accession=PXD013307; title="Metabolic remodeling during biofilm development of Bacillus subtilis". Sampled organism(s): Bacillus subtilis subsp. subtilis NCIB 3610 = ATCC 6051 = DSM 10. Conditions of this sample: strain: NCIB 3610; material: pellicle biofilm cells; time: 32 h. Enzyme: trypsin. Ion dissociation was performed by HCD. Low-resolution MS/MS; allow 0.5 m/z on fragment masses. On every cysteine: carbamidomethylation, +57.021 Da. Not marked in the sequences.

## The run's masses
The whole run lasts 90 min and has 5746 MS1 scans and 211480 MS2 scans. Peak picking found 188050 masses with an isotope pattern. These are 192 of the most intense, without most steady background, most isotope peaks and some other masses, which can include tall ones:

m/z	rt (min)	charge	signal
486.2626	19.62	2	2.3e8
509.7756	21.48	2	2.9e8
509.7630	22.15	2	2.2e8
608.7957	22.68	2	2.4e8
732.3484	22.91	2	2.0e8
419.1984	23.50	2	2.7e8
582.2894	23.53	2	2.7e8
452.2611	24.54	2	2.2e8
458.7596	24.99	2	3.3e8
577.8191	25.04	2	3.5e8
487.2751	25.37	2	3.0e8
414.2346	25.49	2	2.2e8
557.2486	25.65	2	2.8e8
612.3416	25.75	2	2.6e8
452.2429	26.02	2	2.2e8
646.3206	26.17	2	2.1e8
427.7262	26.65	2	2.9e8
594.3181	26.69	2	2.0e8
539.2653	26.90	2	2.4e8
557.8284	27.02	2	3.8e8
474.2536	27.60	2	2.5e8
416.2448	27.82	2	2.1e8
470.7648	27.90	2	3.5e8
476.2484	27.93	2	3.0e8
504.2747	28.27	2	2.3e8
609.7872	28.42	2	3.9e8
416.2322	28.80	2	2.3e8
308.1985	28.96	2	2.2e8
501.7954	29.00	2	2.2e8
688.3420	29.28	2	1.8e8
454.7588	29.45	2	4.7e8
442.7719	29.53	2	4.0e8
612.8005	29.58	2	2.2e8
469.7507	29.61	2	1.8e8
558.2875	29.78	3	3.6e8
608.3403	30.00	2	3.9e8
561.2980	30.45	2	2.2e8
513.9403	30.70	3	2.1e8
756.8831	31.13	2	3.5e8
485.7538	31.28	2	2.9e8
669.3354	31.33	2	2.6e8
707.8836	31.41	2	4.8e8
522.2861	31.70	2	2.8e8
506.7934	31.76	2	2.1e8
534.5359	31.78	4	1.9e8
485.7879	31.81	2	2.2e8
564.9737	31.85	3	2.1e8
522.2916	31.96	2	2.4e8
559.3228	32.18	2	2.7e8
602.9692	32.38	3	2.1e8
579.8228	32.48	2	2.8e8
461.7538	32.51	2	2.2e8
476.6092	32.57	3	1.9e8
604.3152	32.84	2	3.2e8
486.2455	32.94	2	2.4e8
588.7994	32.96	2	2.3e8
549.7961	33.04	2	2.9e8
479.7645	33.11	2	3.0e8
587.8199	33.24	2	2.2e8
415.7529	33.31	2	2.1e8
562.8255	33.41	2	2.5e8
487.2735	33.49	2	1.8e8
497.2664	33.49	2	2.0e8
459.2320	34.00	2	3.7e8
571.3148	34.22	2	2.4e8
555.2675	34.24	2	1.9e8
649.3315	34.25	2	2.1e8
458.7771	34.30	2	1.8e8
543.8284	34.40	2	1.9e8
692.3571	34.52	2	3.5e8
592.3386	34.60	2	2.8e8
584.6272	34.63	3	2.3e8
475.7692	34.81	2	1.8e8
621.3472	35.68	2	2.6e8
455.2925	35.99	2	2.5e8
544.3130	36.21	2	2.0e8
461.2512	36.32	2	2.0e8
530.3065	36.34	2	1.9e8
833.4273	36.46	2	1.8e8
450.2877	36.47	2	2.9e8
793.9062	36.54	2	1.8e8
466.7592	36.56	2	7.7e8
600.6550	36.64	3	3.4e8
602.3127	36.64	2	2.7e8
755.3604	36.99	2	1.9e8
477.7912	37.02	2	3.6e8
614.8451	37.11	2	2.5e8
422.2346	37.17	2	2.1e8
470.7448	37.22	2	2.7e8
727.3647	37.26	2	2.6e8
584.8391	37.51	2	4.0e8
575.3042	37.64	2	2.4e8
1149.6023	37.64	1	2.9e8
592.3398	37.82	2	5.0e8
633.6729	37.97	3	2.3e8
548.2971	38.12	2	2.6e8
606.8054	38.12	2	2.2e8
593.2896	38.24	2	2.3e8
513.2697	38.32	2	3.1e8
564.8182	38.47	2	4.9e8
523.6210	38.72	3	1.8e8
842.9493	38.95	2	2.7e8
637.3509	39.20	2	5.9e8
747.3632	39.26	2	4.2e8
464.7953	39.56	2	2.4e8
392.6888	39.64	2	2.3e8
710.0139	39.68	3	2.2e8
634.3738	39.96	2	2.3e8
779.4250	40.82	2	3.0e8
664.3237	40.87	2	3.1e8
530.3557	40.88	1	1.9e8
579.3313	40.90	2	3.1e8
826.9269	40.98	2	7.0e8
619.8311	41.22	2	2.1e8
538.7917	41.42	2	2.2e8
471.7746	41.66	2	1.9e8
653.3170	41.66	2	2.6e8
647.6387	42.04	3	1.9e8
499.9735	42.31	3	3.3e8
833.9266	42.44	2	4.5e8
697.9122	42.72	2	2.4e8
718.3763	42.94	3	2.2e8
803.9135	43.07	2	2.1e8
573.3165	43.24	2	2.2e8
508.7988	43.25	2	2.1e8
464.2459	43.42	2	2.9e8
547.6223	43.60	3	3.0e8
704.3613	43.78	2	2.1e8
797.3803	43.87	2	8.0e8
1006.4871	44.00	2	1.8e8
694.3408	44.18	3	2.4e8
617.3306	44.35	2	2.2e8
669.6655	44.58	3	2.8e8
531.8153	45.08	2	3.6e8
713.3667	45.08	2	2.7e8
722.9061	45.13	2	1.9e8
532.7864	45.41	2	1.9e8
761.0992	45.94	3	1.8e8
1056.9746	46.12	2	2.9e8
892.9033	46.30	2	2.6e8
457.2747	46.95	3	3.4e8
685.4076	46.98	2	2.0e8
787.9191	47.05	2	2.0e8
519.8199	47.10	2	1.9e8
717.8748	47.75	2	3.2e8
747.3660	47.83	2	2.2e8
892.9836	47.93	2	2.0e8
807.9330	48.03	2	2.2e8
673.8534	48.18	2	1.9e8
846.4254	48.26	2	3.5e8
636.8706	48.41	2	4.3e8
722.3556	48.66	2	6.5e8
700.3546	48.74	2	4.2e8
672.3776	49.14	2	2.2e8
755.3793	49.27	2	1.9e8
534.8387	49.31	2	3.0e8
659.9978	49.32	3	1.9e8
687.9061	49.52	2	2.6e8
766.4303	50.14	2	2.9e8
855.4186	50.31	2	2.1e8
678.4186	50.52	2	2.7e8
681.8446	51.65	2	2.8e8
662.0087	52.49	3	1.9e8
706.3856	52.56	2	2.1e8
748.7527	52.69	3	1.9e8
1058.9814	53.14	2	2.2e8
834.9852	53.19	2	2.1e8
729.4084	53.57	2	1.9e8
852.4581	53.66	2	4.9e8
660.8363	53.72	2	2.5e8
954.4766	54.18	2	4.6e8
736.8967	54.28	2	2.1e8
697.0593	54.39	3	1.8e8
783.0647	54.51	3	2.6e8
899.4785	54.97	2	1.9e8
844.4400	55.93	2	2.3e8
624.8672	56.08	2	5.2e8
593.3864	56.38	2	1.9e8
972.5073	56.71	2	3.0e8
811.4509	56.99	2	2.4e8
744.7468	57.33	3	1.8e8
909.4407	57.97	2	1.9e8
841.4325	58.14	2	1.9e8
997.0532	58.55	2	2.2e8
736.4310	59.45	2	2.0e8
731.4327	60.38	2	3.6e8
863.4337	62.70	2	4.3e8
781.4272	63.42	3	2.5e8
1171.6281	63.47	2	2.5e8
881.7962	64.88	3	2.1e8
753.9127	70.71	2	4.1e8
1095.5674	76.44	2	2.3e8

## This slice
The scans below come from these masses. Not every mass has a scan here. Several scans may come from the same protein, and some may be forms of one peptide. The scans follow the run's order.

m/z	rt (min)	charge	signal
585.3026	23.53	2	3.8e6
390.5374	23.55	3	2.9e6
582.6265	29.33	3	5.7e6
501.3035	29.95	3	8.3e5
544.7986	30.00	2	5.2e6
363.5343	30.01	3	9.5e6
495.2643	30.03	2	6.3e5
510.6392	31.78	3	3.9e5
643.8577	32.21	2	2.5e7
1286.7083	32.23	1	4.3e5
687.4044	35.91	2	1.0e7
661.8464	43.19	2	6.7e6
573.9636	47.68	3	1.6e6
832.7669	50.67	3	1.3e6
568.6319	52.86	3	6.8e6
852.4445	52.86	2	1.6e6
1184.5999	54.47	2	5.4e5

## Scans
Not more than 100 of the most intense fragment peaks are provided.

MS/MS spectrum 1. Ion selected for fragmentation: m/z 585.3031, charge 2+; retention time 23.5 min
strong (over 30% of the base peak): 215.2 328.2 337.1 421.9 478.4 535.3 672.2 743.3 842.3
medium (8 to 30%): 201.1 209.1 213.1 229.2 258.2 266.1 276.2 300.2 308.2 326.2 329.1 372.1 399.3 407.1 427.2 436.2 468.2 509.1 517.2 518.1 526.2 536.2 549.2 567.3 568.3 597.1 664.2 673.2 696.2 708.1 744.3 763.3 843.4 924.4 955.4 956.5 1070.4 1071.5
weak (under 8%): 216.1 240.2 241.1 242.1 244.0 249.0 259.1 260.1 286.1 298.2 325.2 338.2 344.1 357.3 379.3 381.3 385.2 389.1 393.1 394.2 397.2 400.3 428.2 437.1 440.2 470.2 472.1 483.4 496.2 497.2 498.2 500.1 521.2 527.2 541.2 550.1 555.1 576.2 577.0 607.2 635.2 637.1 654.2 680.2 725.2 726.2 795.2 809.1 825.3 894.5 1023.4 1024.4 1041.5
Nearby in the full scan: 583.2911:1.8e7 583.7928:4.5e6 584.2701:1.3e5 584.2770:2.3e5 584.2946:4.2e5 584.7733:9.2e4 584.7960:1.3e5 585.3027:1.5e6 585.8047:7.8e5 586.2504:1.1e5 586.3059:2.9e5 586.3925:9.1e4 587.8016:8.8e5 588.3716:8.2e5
Top candidate: VDIVAHQMEK [99%]
Fragment annotation: 215.2 -> b(2), 276.2 -> y(2), 300.2 -> a(3), 328.2 -> b(3), 337.1 -> y(5)^2, 372.1 -> y(6)^2, 389.1 -> y(3)-H2O, 399.3 -> a(4), 407.1 -> y(3), 421.9 -> y(7)^2, 427.2 -> b(4), 478.4 -> y(8)^2, 498.2 -> b(5), 517.2 -> y(4)-H2O, 535.3 -> y(4), 536.2 -> y(4) 13C, 635.2 -> b(6), 654.2 -> y(5)-H2O, 672.2 -> y(5), 673.2 -> y(5) 13C, 725.2 -> y(6)-H2O, 743.3 -> y(6), 744.3 -> y(6) 13C, 763.3 -> b(7), 842.3 -> y(7), 843.4 -> y(7) 13C, 894.5 -> b(8), 955.4 -> y(8), 956.5 -> y(8) 13C, 1023.4 -> b(9), 1024.4 -> b(9) 13C, 1070.4 -> y(9), 1071.5 -> y(9) 13C

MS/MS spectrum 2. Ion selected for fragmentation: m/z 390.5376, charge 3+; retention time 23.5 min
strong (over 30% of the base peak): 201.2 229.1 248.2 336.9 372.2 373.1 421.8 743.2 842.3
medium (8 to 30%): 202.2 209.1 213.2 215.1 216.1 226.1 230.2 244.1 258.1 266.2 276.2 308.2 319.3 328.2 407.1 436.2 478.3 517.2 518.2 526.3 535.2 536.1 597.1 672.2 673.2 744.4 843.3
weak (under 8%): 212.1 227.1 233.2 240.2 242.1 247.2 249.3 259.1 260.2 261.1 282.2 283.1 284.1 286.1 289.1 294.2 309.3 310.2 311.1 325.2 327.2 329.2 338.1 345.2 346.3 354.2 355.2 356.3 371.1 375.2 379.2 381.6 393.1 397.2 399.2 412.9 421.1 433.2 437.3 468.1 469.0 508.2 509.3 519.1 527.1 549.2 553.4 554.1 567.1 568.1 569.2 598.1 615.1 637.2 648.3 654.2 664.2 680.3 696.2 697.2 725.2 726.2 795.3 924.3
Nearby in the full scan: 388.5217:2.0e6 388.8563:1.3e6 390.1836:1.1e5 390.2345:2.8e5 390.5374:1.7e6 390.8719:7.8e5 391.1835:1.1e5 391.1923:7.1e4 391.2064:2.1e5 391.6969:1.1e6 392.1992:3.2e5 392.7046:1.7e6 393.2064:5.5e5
The same neutral mass as scan 1, in a different charge state and at about the same time. Recurring here: that scan's y(4), y(5), y(5)^2, y(6), y(6)^2, y(7), y(7)^2 and y(8)^2.
Top candidate: VDIVAHQMEK [99%]
Fragment annotation: 215.1 -> b(2), 258.1 -> y(2)-H2O, 276.2 -> y(2), 319.3 -> y(8)^3, 328.2 -> b(3), 336.9 -> y(5)^2, 372.2 -> y(6)^2, 407.1 -> y(3), 421.8 -> y(7)^2, 478.3 -> y(8)^2, 517.2 -> y(4)-H2O, 518.2 -> y(4)-NH3, 519.1 -> y(4)-NH3 13C, 535.2 -> y(4), 672.2 -> y(5), 673.2 -> y(5) 13C, 743.2 -> y(6), 744.4 -> y(6) 13C, 842.3 -> y(7), 843.3 -> y(7) 13C

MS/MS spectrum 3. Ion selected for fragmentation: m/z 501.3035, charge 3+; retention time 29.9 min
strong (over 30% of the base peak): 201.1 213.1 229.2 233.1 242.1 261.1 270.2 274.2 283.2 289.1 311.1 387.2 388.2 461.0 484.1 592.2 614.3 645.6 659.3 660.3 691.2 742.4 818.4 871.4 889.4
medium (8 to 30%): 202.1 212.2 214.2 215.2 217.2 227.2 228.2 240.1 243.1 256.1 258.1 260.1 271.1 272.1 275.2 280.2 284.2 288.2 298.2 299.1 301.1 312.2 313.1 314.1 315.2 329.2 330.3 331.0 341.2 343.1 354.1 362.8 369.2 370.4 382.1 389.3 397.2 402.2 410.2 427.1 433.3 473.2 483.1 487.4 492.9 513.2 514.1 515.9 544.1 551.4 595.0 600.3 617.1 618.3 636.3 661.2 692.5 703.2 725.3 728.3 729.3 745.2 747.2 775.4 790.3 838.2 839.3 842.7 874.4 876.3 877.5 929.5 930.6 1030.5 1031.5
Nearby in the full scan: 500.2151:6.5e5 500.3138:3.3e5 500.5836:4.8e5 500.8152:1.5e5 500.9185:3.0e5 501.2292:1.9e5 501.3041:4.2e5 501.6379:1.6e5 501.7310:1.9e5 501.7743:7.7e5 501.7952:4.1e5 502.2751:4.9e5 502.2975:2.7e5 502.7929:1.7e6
Top candidate: VITSATSNGALVLKK [90%]
Fragment annotation: 213.1 -> b(2), 314.1 -> b(3), 487.4 -> y(4), 515.9 -> y(10)^2, 551.4 -> y(11)^2, 595.0 -> y(12)^2, 600.3 -> y(5), 614.3 -> b(13)^2, 645.6 -> y(13)^2, 660.3 -> b(7), 728.3 -> y(7), 729.3 -> y(7) 13C, 929.5 -> y(9), 930.6 -> y(9) 13C, 1030.5 -> y(10), 1031.5 -> y(10) 13C

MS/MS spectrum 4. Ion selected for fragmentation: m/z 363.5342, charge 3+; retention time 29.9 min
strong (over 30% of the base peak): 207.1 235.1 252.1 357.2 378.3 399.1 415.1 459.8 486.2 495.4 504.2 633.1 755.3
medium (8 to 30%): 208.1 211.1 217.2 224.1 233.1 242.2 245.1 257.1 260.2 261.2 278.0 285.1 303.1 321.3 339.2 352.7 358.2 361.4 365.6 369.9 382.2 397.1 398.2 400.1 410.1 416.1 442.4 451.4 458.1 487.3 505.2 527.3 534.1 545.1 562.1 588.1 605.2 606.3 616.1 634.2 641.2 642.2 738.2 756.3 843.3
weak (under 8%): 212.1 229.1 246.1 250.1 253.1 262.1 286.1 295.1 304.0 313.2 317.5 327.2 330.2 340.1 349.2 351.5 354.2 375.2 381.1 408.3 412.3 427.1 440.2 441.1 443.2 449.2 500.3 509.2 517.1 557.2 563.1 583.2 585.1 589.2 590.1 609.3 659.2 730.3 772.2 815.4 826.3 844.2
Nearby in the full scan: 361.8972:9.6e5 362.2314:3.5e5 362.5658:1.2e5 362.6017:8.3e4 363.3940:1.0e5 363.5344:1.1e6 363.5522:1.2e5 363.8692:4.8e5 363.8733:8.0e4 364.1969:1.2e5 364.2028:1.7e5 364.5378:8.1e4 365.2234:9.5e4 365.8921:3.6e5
Top candidate: VAYNHFPLK [99%]
Fragment annotation: 260.2 -> y(2), 321.3 -> y(5)^2, 339.2 -> y(3)-H2O, 357.2 -> y(3), 358.2 -> y(3) 13C, 378.3 -> y(6)^2, 415.1 -> b(7)^2, 459.8 -> y(7)^2, 495.4 -> y(8)^2, 504.2 -> y(4), 505.2 -> y(4) 13C, 585.1 -> b(5), 641.2 -> y(5), 642.2 -> y(5) 13C, 755.3 -> y(6), 756.3 -> y(6) 13C

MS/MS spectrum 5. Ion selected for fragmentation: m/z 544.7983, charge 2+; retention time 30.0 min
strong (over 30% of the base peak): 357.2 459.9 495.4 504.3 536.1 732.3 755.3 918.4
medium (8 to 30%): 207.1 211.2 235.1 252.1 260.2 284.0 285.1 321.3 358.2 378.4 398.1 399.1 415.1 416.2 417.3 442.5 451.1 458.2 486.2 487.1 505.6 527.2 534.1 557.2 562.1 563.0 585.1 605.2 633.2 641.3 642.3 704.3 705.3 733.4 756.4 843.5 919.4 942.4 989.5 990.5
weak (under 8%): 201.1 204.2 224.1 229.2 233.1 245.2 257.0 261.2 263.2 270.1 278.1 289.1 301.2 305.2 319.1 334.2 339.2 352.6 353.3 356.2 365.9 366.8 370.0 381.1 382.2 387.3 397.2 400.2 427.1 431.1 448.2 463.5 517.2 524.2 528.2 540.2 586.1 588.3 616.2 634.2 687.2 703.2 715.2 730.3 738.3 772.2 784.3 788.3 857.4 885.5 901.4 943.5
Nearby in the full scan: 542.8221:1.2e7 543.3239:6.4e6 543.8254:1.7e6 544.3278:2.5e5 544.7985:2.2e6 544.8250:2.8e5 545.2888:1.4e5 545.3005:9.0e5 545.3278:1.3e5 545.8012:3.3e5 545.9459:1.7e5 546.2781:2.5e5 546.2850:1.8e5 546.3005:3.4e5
The same neutral mass as scan 4, at another charge and at about the same time. The peaks in common include that scan's y(3), y(4), y(5), y(5)^2, y(6), y(6)^2, y(7)^2 and y(8)^2.
Top candidate: VAYNHFPLK [99%]
Fragment annotation: 260.2 -> y(2), 321.3 -> y(5)^2, 334.2 -> b(3), 339.2 -> y(3)-H2O, 357.2 -> y(3), 358.2 -> y(3) 13C, 378.4 -> y(6)^2, 431.1 -> b(4)-NH3, 448.2 -> b(4), 459.9 -> y(7)^2, 495.4 -> y(8)^2, 504.3 -> y(4), 536.1 -> prec-H2O^2, 585.1 -> b(5), 586.1 -> b(5) 13C, 641.3 -> y(5), 642.3 -> y(5) 13C, 704.3 -> a(6), 715.2 -> b(6)-NH3, 732.3 -> b(6), 733.4 -> b(6) 13C, 738.3 -> y(6)-NH3, 755.3 -> y(6), 756.4 -> y(6) 13C, 901.4 -> y(7)-NH3, 918.4 -> y(7), 919.4 -> y(7) 13C, 942.4 -> b(8), 943.5 -> b(8) 13C, 989.5 -> y(8), 990.5 -> y(8) 13C

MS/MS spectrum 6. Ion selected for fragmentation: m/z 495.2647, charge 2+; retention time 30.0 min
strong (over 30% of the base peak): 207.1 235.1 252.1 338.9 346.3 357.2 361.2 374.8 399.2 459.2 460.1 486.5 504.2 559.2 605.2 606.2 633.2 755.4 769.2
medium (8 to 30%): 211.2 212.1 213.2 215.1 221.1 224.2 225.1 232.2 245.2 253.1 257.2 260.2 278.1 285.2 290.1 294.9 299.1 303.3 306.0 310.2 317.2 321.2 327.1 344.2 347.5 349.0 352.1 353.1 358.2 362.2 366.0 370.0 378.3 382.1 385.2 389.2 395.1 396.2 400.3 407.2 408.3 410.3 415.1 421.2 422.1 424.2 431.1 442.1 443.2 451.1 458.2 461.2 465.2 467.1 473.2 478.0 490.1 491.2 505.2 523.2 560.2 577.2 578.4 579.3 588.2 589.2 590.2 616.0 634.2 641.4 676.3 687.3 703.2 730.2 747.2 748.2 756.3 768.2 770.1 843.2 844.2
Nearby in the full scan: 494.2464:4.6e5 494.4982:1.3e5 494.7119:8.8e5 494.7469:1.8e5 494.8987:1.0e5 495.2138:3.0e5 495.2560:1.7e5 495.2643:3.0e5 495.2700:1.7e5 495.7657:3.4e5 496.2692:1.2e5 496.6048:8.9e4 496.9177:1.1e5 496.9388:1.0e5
Against scan 4, this peptide measures about 99.07 Da lighter. The two peak together, so the shorter may have broken off the longer in the ion source. The peaks in common include scan 4's y(2), y(3), y(4), y(5) and y(6).
Top candidate: AYNHFPLK [99%]
Fragment annotation: 207.1 -> a(2), 235.1 -> b(2), 260.2 -> y(2), 357.2 -> y(3), 358.2 -> y(3) 13C, 486.5 -> prec-H2O^2, 504.2 -> y(4), 505.2 -> y(4) 13C, 633.2 -> b(5), 634.2 -> b(5) 13C, 641.4 -> y(5), 730.2 -> b(6), 755.4 -> y(6), 756.3 -> y(6) 13C

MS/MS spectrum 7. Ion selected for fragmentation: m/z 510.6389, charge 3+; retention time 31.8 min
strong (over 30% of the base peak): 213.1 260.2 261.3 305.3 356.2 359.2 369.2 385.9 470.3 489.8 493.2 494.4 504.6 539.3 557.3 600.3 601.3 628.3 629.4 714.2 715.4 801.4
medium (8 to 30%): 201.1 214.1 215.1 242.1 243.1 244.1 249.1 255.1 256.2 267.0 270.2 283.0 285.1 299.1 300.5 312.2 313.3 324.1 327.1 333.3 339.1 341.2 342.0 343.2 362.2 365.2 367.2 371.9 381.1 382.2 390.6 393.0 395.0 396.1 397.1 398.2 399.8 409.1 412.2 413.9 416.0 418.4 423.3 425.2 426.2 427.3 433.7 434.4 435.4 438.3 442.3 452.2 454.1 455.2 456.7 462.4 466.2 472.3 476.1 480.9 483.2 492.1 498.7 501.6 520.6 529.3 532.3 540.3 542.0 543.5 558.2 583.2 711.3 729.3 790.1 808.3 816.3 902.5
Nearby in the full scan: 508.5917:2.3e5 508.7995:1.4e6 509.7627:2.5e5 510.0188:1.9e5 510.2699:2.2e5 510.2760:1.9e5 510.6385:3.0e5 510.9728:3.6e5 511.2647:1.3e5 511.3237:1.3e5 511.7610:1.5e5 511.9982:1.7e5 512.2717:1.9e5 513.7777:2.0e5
Top candidate: RVITSATSNGALVLK [99%]
Fragment annotation: 242.1 -> y(2)-H2O, 256.2 -> b(2), 260.2 -> y(2), 341.2 -> a(3) or y(3)-H2O, 359.2 -> y(3), 365.2 -> b(7)^2, 369.2 -> b(3), 452.2 -> b(4)-H2O or y(9)^2, 470.3 -> b(4), 472.3 -> y(4), 504.6 -> prec-H2O^3, 539.3 -> b(5)-H2O, 557.3 -> b(5), 558.2 -> b(5) 13C, 600.3 -> y(6), 601.3 -> y(6) 13C, 628.3 -> b(6), 629.4 -> b(6) 13C, 714.2 -> y(7), 715.4 -> y(7) 13C, 729.3 -> b(7), 801.4 -> y(8), 816.3 -> b(8), 902.5 -> y(9)

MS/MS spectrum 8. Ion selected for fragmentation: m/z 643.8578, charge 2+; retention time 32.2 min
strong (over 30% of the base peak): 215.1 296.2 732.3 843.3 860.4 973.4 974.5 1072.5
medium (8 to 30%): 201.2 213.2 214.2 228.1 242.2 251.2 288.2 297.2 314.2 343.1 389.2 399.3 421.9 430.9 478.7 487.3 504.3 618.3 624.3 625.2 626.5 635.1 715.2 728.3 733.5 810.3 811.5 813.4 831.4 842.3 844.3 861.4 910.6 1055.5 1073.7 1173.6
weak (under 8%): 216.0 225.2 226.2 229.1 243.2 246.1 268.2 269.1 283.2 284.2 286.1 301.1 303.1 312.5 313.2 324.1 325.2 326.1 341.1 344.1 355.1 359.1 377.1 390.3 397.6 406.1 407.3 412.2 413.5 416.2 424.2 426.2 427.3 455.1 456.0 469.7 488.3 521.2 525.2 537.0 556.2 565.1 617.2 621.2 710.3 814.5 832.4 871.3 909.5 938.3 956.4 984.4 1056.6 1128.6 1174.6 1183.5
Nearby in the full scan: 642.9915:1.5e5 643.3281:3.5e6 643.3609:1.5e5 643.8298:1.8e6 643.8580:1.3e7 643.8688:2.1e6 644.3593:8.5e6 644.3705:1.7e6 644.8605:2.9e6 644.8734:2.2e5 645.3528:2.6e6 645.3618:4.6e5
Top candidate: ITVLQNNDTIR [99%]
Fragment annotation: 215.1 -> b(2), 286.1 -> a(3), 288.2 -> y(2), 296.2 -> b(3)-H2O, 314.2 -> b(3), 389.2 -> y(3), 390.3 -> y(3) 13C, 399.3 -> a(4), 427.3 -> b(4), 430.9 -> y(7)^2, 487.3 -> y(8)^2 or y(4)-NH3, 504.3 -> y(4), 618.3 -> y(5), 635.1 -> prec-H2O^2, 732.3 -> y(6), 843.3 -> y(7)-NH3, 844.3 -> y(7)-NH3 13C, 860.4 -> y(7), 861.4 -> y(7) 13C, 956.4 -> y(8)-NH3, 973.4 -> y(8), 974.5 -> y(8) 13C, 1055.5 -> y(9)-NH3, 1056.6 -> y(9)-NH3 13C, 1072.5 -> y(9), 1073.7 -> y(9) 13C, 1173.6 -> y(10), 1174.6 -> y(10) 13C

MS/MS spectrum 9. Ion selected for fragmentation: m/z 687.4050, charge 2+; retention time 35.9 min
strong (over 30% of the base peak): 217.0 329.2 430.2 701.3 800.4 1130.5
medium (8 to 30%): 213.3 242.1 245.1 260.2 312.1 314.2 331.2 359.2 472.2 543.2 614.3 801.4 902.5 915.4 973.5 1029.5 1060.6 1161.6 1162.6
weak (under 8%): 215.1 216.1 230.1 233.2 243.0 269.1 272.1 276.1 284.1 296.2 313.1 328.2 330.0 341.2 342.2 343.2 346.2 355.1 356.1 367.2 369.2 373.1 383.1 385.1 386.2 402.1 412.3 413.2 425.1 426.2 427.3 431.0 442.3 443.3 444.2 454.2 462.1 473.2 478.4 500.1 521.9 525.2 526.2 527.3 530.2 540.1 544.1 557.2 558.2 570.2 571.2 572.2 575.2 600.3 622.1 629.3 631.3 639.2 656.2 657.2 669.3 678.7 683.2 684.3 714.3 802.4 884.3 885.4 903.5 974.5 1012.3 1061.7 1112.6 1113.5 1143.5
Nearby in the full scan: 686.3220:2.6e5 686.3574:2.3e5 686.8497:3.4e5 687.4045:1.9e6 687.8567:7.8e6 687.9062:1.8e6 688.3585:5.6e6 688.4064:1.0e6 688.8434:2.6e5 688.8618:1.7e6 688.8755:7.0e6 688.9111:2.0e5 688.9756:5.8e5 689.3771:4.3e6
Against scan 3, the neutral mass is about 128.09 Da lighter. The peaks in common include that scan's b(2) and b(3). Shifted by that mass: scan 3's y(4) to 359.2 (y(3) here), y(7) to 600.3 (y(6) here).
Top candidate: VITSATSNGALVLK [99%]
Fragment annotation: 213.3 -> b(2), 242.1 -> y(2)-H2O, 260.2 -> y(2), 296.2 -> b(3)-H2O, 314.2 -> b(3), 341.2 -> y(3)-H2O, 359.2 -> y(3), 383.1 -> b(4)-H2O, 444.2 -> a(5), 472.2 -> b(5) or y(4), 543.2 -> y(5), 544.1 -> y(5) 13C, 600.3 -> y(6), 714.3 -> y(7), 902.5 -> y(9) or b(10), 973.5 -> y(10), 974.5 -> y(10) 13C, 1060.6 -> y(11), 1061.7 -> y(11) 13C, 1161.6 -> y(12), 1162.6 -> y(12) 13C

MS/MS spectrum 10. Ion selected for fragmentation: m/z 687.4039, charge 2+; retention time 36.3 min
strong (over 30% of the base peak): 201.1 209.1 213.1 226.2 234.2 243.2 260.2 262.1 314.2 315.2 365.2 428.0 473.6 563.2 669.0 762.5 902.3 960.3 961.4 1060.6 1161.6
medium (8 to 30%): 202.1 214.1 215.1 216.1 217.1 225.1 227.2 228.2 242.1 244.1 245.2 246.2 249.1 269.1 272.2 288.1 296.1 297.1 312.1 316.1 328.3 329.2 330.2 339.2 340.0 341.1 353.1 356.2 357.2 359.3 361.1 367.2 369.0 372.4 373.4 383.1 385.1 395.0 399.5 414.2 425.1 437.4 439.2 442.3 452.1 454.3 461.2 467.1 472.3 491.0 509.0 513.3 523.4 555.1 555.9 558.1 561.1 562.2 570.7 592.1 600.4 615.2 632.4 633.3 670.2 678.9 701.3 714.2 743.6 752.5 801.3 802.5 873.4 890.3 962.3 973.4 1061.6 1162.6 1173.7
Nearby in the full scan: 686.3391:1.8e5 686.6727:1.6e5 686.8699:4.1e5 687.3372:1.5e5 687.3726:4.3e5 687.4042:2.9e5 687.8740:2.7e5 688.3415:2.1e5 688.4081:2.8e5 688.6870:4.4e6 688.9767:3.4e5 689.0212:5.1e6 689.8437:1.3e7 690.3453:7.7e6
Same precursor as scan 9 and at about the same time. Recurring here: that scan's b(2), b(3), y(2), y(3), y(6), y(10), y(11) and y(12).
Top candidate: VITSATSNGALVLK [99%]
Fragment annotation: 213.1 -> b(2), 243.2 -> y(2)-NH3, 260.2 -> y(2), 296.1 -> b(3)-H2O, 314.2 -> b(3), 359.3 -> y(3), 383.1 -> b(4)-H2O, 454.3 -> b(5)-H2O or y(4)-H2O, 472.3 -> y(4), 600.4 -> y(6), 902.3 -> y(9) or b(10), 973.4 -> y(10), 1060.6 -> y(11), 1061.6 -> y(11) 13C, 1161.6 -> y(12), 1162.6 -> y(12) 13C

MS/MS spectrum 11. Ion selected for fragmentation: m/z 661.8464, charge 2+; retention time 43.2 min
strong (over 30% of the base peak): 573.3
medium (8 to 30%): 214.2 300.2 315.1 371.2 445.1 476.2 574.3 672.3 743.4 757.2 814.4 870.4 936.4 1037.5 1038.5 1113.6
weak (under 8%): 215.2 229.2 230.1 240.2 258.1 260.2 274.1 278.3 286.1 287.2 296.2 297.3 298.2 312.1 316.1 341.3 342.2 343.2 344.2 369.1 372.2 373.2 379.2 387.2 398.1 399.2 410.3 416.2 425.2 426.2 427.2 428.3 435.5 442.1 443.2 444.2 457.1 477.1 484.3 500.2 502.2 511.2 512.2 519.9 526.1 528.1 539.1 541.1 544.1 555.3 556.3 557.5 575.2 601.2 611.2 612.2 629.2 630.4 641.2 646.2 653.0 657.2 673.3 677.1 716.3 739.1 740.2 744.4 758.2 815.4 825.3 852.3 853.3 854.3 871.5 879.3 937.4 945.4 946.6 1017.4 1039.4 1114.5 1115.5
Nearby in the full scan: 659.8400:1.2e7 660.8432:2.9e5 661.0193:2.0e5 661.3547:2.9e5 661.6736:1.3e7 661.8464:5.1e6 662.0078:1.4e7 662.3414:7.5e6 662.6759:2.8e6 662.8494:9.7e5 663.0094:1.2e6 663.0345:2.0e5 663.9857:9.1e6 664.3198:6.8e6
Top candidate: GDLTGYDVELIK [90%]
Fragment annotation: 258.1 -> a(3), 260.2 -> y(2), 286.1 -> b(3), 369.1 -> b(4)-H2O, 373.2 -> y(3), 387.2 -> b(4), 416.2 -> a(5), 426.2 -> b(5)-H2O, 502.2 -> y(4), 601.2 -> y(5), 716.3 -> y(6), 936.4 -> y(8), 937.4 -> y(8) 13C, 1037.5 -> y(9)

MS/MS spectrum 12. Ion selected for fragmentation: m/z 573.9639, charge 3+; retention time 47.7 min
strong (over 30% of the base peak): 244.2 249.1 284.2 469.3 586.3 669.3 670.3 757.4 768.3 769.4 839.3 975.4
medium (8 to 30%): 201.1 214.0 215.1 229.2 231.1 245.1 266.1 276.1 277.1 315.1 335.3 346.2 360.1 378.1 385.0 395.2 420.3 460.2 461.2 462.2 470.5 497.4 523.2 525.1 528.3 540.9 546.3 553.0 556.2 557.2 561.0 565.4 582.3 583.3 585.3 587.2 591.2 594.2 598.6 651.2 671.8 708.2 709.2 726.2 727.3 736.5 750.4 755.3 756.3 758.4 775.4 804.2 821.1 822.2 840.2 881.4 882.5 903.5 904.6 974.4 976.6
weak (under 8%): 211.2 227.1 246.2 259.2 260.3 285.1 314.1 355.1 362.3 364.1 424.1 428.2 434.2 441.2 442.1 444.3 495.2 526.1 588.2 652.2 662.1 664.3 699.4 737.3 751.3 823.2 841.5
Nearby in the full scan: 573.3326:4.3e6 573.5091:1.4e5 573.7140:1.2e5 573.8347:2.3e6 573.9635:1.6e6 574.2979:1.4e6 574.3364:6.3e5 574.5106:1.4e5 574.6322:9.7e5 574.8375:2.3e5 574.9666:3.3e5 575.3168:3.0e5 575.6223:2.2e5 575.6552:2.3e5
Top candidate: TM[Oxidation]EFSNLLVSLGQHK [99%]
Fragment annotation: 249.1 -> b(2), 266.1 -> y(2)-H2O, 284.2 -> y(2), 378.1 -> b(3), 420.3 -> b(7)^2, 441.2 -> y(8)^2, 469.3 -> y(4), 470.5 -> y(4) 13C, 525.1 -> b(4), 582.3 -> y(5), 583.3 -> y(5) 13C, 594.2 -> b(5)-H2O, 669.3 -> y(6), 670.3 -> y(6) 13C, 671.8 -> y(12)^2, 708.2 -> b(6)-H2O, 726.2 -> b(6), 736.5 -> y(13)^2, 768.3 -> y(7), 839.3 -> b(7), 840.2 -> b(7) 13C, 881.4 -> y(8), 882.5 -> y(8) 13C

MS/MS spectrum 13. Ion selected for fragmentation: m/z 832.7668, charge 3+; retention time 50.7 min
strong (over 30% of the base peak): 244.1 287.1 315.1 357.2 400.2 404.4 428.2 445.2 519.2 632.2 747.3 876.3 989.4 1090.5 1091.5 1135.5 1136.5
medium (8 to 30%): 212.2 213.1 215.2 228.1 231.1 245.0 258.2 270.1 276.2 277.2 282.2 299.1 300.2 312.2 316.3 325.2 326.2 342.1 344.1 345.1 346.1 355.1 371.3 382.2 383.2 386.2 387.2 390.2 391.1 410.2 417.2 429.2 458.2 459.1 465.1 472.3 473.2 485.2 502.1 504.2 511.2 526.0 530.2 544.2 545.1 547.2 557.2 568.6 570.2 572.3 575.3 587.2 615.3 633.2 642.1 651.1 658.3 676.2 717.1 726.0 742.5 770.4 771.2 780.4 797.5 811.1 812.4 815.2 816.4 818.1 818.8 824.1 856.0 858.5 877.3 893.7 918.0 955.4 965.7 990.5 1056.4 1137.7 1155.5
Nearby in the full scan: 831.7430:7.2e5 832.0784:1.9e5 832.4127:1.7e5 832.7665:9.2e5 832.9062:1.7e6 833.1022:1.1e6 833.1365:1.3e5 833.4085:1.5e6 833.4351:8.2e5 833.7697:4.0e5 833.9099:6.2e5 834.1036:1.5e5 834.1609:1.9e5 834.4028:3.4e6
Top candidate: KVQTITVGTGTQFPNICFIDEK [98%]
Fragment annotation: 228.1 -> b(2), 276.2 -> y(2), 391.1 -> y(3), 504.2 -> y(4), 570.2 -> b(5), 651.1 -> y(5), 770.4 -> b(7), 811.1 -> y(6), 1135.5 -> y(9)

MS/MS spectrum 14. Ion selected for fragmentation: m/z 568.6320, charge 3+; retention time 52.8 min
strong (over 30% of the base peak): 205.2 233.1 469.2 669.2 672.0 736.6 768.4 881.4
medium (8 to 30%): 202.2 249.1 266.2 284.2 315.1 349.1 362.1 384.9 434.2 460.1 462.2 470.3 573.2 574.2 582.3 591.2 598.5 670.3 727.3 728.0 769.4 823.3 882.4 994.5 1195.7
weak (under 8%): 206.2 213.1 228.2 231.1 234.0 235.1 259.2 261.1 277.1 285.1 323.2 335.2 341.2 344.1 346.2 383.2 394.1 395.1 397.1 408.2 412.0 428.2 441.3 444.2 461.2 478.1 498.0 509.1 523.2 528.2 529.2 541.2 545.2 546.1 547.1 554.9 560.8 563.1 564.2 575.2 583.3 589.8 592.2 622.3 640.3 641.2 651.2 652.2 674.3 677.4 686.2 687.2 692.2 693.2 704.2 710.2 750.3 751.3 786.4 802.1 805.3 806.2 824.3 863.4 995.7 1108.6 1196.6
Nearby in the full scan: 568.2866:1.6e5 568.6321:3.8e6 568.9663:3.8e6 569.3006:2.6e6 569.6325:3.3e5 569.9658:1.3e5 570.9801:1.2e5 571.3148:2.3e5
Compared with scan 12, the neutral mass is about 16.00 Da lighter. Recurring here: scan 12's y(4), y(5), y(6), y(7), y(8), y(8)^2, y(12)^2 and y(13)^2. Shifted by that mass: that scan's b(2) to 233.1, b(3) to 362.1, b(4) to 509.1, b(6) to 710.2, b(7) to 823.3.
Top candidate: TMEFSNLLVSLGQHK [99%]
Fragment annotation: 205.2 -> a(2), 233.1 -> b(2), 266.2 -> y(2)-H2O, 284.2 -> y(2), 344.1 -> b(3)-H2O, 362.1 -> b(3), 384.9 -> y(7)^2, 394.1 -> y(3)-H2O, 395.1 -> y(3)-NH3, 441.3 -> y(8)^2, 460.1 -> b(8)-H2O^2 or b(8)-NH3^2, 469.2 -> y(4), 470.3 -> y(4) 13C, 509.1 -> b(4), 554.9 -> y(10)^2, 582.3 -> y(5), 583.3 -> y(5) 13C, 598.5 -> y(11)^2, 669.2 -> y(6), 670.3 -> y(6) 13C, 672.0 -> y(12)^2, 692.2 -> b(6)-H2O, 710.2 -> b(6), 736.6 -> y(13)^2, 768.4 -> y(7), 769.4 -> y(7) 13C, 805.3 -> b(7)-H2O, 823.3 -> b(7), 824.3 -> b(7) 13C, 881.4 -> y(8), 882.4 -> y(8) 13C, 994.5 -> y(9), 995.7 -> y(9) 13C, 1108.6 -> y(10), 1195.7 -> y(11), 1196.6 -> y(11) 13C

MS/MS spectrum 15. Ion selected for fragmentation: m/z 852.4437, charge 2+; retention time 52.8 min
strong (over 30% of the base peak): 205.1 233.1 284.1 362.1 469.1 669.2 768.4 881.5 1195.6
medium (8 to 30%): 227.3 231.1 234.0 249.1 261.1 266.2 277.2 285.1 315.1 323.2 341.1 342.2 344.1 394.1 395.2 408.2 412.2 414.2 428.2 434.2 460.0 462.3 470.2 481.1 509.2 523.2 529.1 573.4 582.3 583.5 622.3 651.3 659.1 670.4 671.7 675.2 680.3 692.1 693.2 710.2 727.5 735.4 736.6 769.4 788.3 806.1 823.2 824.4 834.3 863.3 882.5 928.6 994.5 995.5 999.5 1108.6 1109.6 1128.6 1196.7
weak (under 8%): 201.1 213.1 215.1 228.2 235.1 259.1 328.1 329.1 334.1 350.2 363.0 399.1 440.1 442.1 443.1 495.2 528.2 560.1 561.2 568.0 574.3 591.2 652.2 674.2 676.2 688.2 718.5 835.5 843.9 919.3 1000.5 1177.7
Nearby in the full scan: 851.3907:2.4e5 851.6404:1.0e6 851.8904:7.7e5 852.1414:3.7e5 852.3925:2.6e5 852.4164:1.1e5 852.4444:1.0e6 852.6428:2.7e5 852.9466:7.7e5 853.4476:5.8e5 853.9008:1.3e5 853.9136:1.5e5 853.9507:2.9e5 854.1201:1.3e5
The same neutral mass as scan 14, at another charge and at about the same time. Shared peaks include scan 14's y(4), y(5), y(6), y(7), y(8), y(9), y(10) and y(11).
Top candidate: TMEFSNLLVSLGQHK [99%]
Fragment annotation: 205.1 -> a(2), 215.1 -> b(2)-H2O, 233.1 -> b(2), 266.2 -> y(2)-H2O, 284.1 -> y(2), 334.1 -> a(3), 344.1 -> b(3)-H2O, 362.1 -> b(3), 363.0 -> b(3) 13C, 394.1 -> y(3)-H2O, 412.2 -> y(3), 469.1 -> y(4), 470.2 -> y(4) 13C, 481.1 -> a(4), 509.2 -> b(4), 582.3 -> y(5), 651.3 -> y(6)-H2O, 669.2 -> y(6), 670.4 -> y(6) 13C, 692.1 -> b(6)-H2O, 710.2 -> b(6), 768.4 -> y(7), 769.4 -> y(7) 13C, 823.2 -> b(7), 881.5 -> y(8), 882.5 -> y(8) 13C, 919.3 -> b(8)-NH3, 994.5 -> y(9), 995.5 -> y(9) 13C, 1108.6 -> y(10), 1109.6 -> y(10) 13C, 1177.7 -> y(11)-H2O, 1195.6 -> y(11), 1196.7 -> y(11) 13C

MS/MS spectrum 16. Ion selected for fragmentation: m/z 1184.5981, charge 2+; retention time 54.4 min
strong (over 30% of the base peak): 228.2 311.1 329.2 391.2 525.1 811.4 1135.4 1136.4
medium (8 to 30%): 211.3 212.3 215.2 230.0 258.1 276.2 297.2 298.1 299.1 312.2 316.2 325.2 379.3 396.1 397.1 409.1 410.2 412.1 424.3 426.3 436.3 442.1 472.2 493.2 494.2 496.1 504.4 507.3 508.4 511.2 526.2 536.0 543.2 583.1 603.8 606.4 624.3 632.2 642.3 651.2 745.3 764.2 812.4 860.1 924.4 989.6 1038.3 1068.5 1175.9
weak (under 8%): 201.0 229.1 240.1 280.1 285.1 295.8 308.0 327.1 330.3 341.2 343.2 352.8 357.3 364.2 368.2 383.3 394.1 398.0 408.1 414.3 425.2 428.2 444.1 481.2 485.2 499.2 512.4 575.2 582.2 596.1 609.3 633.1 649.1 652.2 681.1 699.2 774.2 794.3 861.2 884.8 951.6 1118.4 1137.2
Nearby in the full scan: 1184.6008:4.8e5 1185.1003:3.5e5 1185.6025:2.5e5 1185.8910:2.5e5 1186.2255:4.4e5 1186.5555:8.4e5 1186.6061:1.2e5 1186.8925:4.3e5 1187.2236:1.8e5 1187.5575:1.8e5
Compared with scan 13, the neutral mass is about 128.10 Da lighter. The peaks in common include that scan's y(2), y(3), y(4), y(5), y(6) and y(9). Shifted by that mass: scan 13's b(5) to 442.1 (b(4) here), b(7) to 642.3 (b(6) here).
Top candidate: VQTITVGTGTQFPNICFIDEK [99%]
Fragment annotation: 228.2 -> b(2), 276.2 -> y(2), 311.1 -> b(3)-H2O, 329.2 -> b(3), 391.2 -> y(3), 414.3 -> a(4), 424.3 -> b(4)-H2O, 442.1 -> b(4), 504.4 -> y(4), 525.1 -> b(5)-H2O, 543.2 -> b(5), 624.3 -> b(6)-H2O, 642.3 -> b(6), 651.2 -> y(5), 652.2 -> y(5) 13C, 811.4 -> y(6), 812.4 -> y(6) 13C, 924.4 -> y(7), 1038.3 -> y(8), 1068.5 -> b(11)-H2O, 1135.4 -> y(9), 1136.4 -> y(9) 13C, 1175.9 -> prec-H2O^2

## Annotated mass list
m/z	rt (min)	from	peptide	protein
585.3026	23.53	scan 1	VDIVAHQMEK	tcyK
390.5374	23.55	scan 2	VDIVAHQMEK	tcyK
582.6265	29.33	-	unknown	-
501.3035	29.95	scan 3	VITSATSNGALVLKK	tcyK
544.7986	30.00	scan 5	VAYNHFPLK	tcyK
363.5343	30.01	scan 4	VAYNHFPLK	tcyK
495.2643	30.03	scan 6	AYNHFPLK	tcyK
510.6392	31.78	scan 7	RVITSATSNGALVLK	tcyK
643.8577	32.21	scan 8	ITVLQNNDTIR	tcyK
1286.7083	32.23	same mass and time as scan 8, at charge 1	ITVLQNNDTIR	tcyK
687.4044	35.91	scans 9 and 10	VITSATSNGALVLK	tcyK
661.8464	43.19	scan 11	GDLTGYDVELIK	tcyK
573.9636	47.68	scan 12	TM[Oxidation]EFSNLLVSLGQHK	tcyK
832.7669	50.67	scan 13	KVQTITVGTGTQFPNICFIDEK	tcyK
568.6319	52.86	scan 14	TMEFSNLLVSLGQHK	tcyK
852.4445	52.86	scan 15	TMEFSNLLVSLGQHK	tcyK
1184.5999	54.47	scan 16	VQTITVGTGTQFPNICFIDEK	tcyK

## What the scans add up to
- Scans 1, 2, 3, 4, 5, 6, 7, 8, 9, 10, 11, 12, 13, 14, 15 and 16: 11 peptides of L-cystine-binding protein TcyK (tcyK, O34852). These scans cover residues 34-67, 82-106, 119-138 and 147-162 of its 270 residues.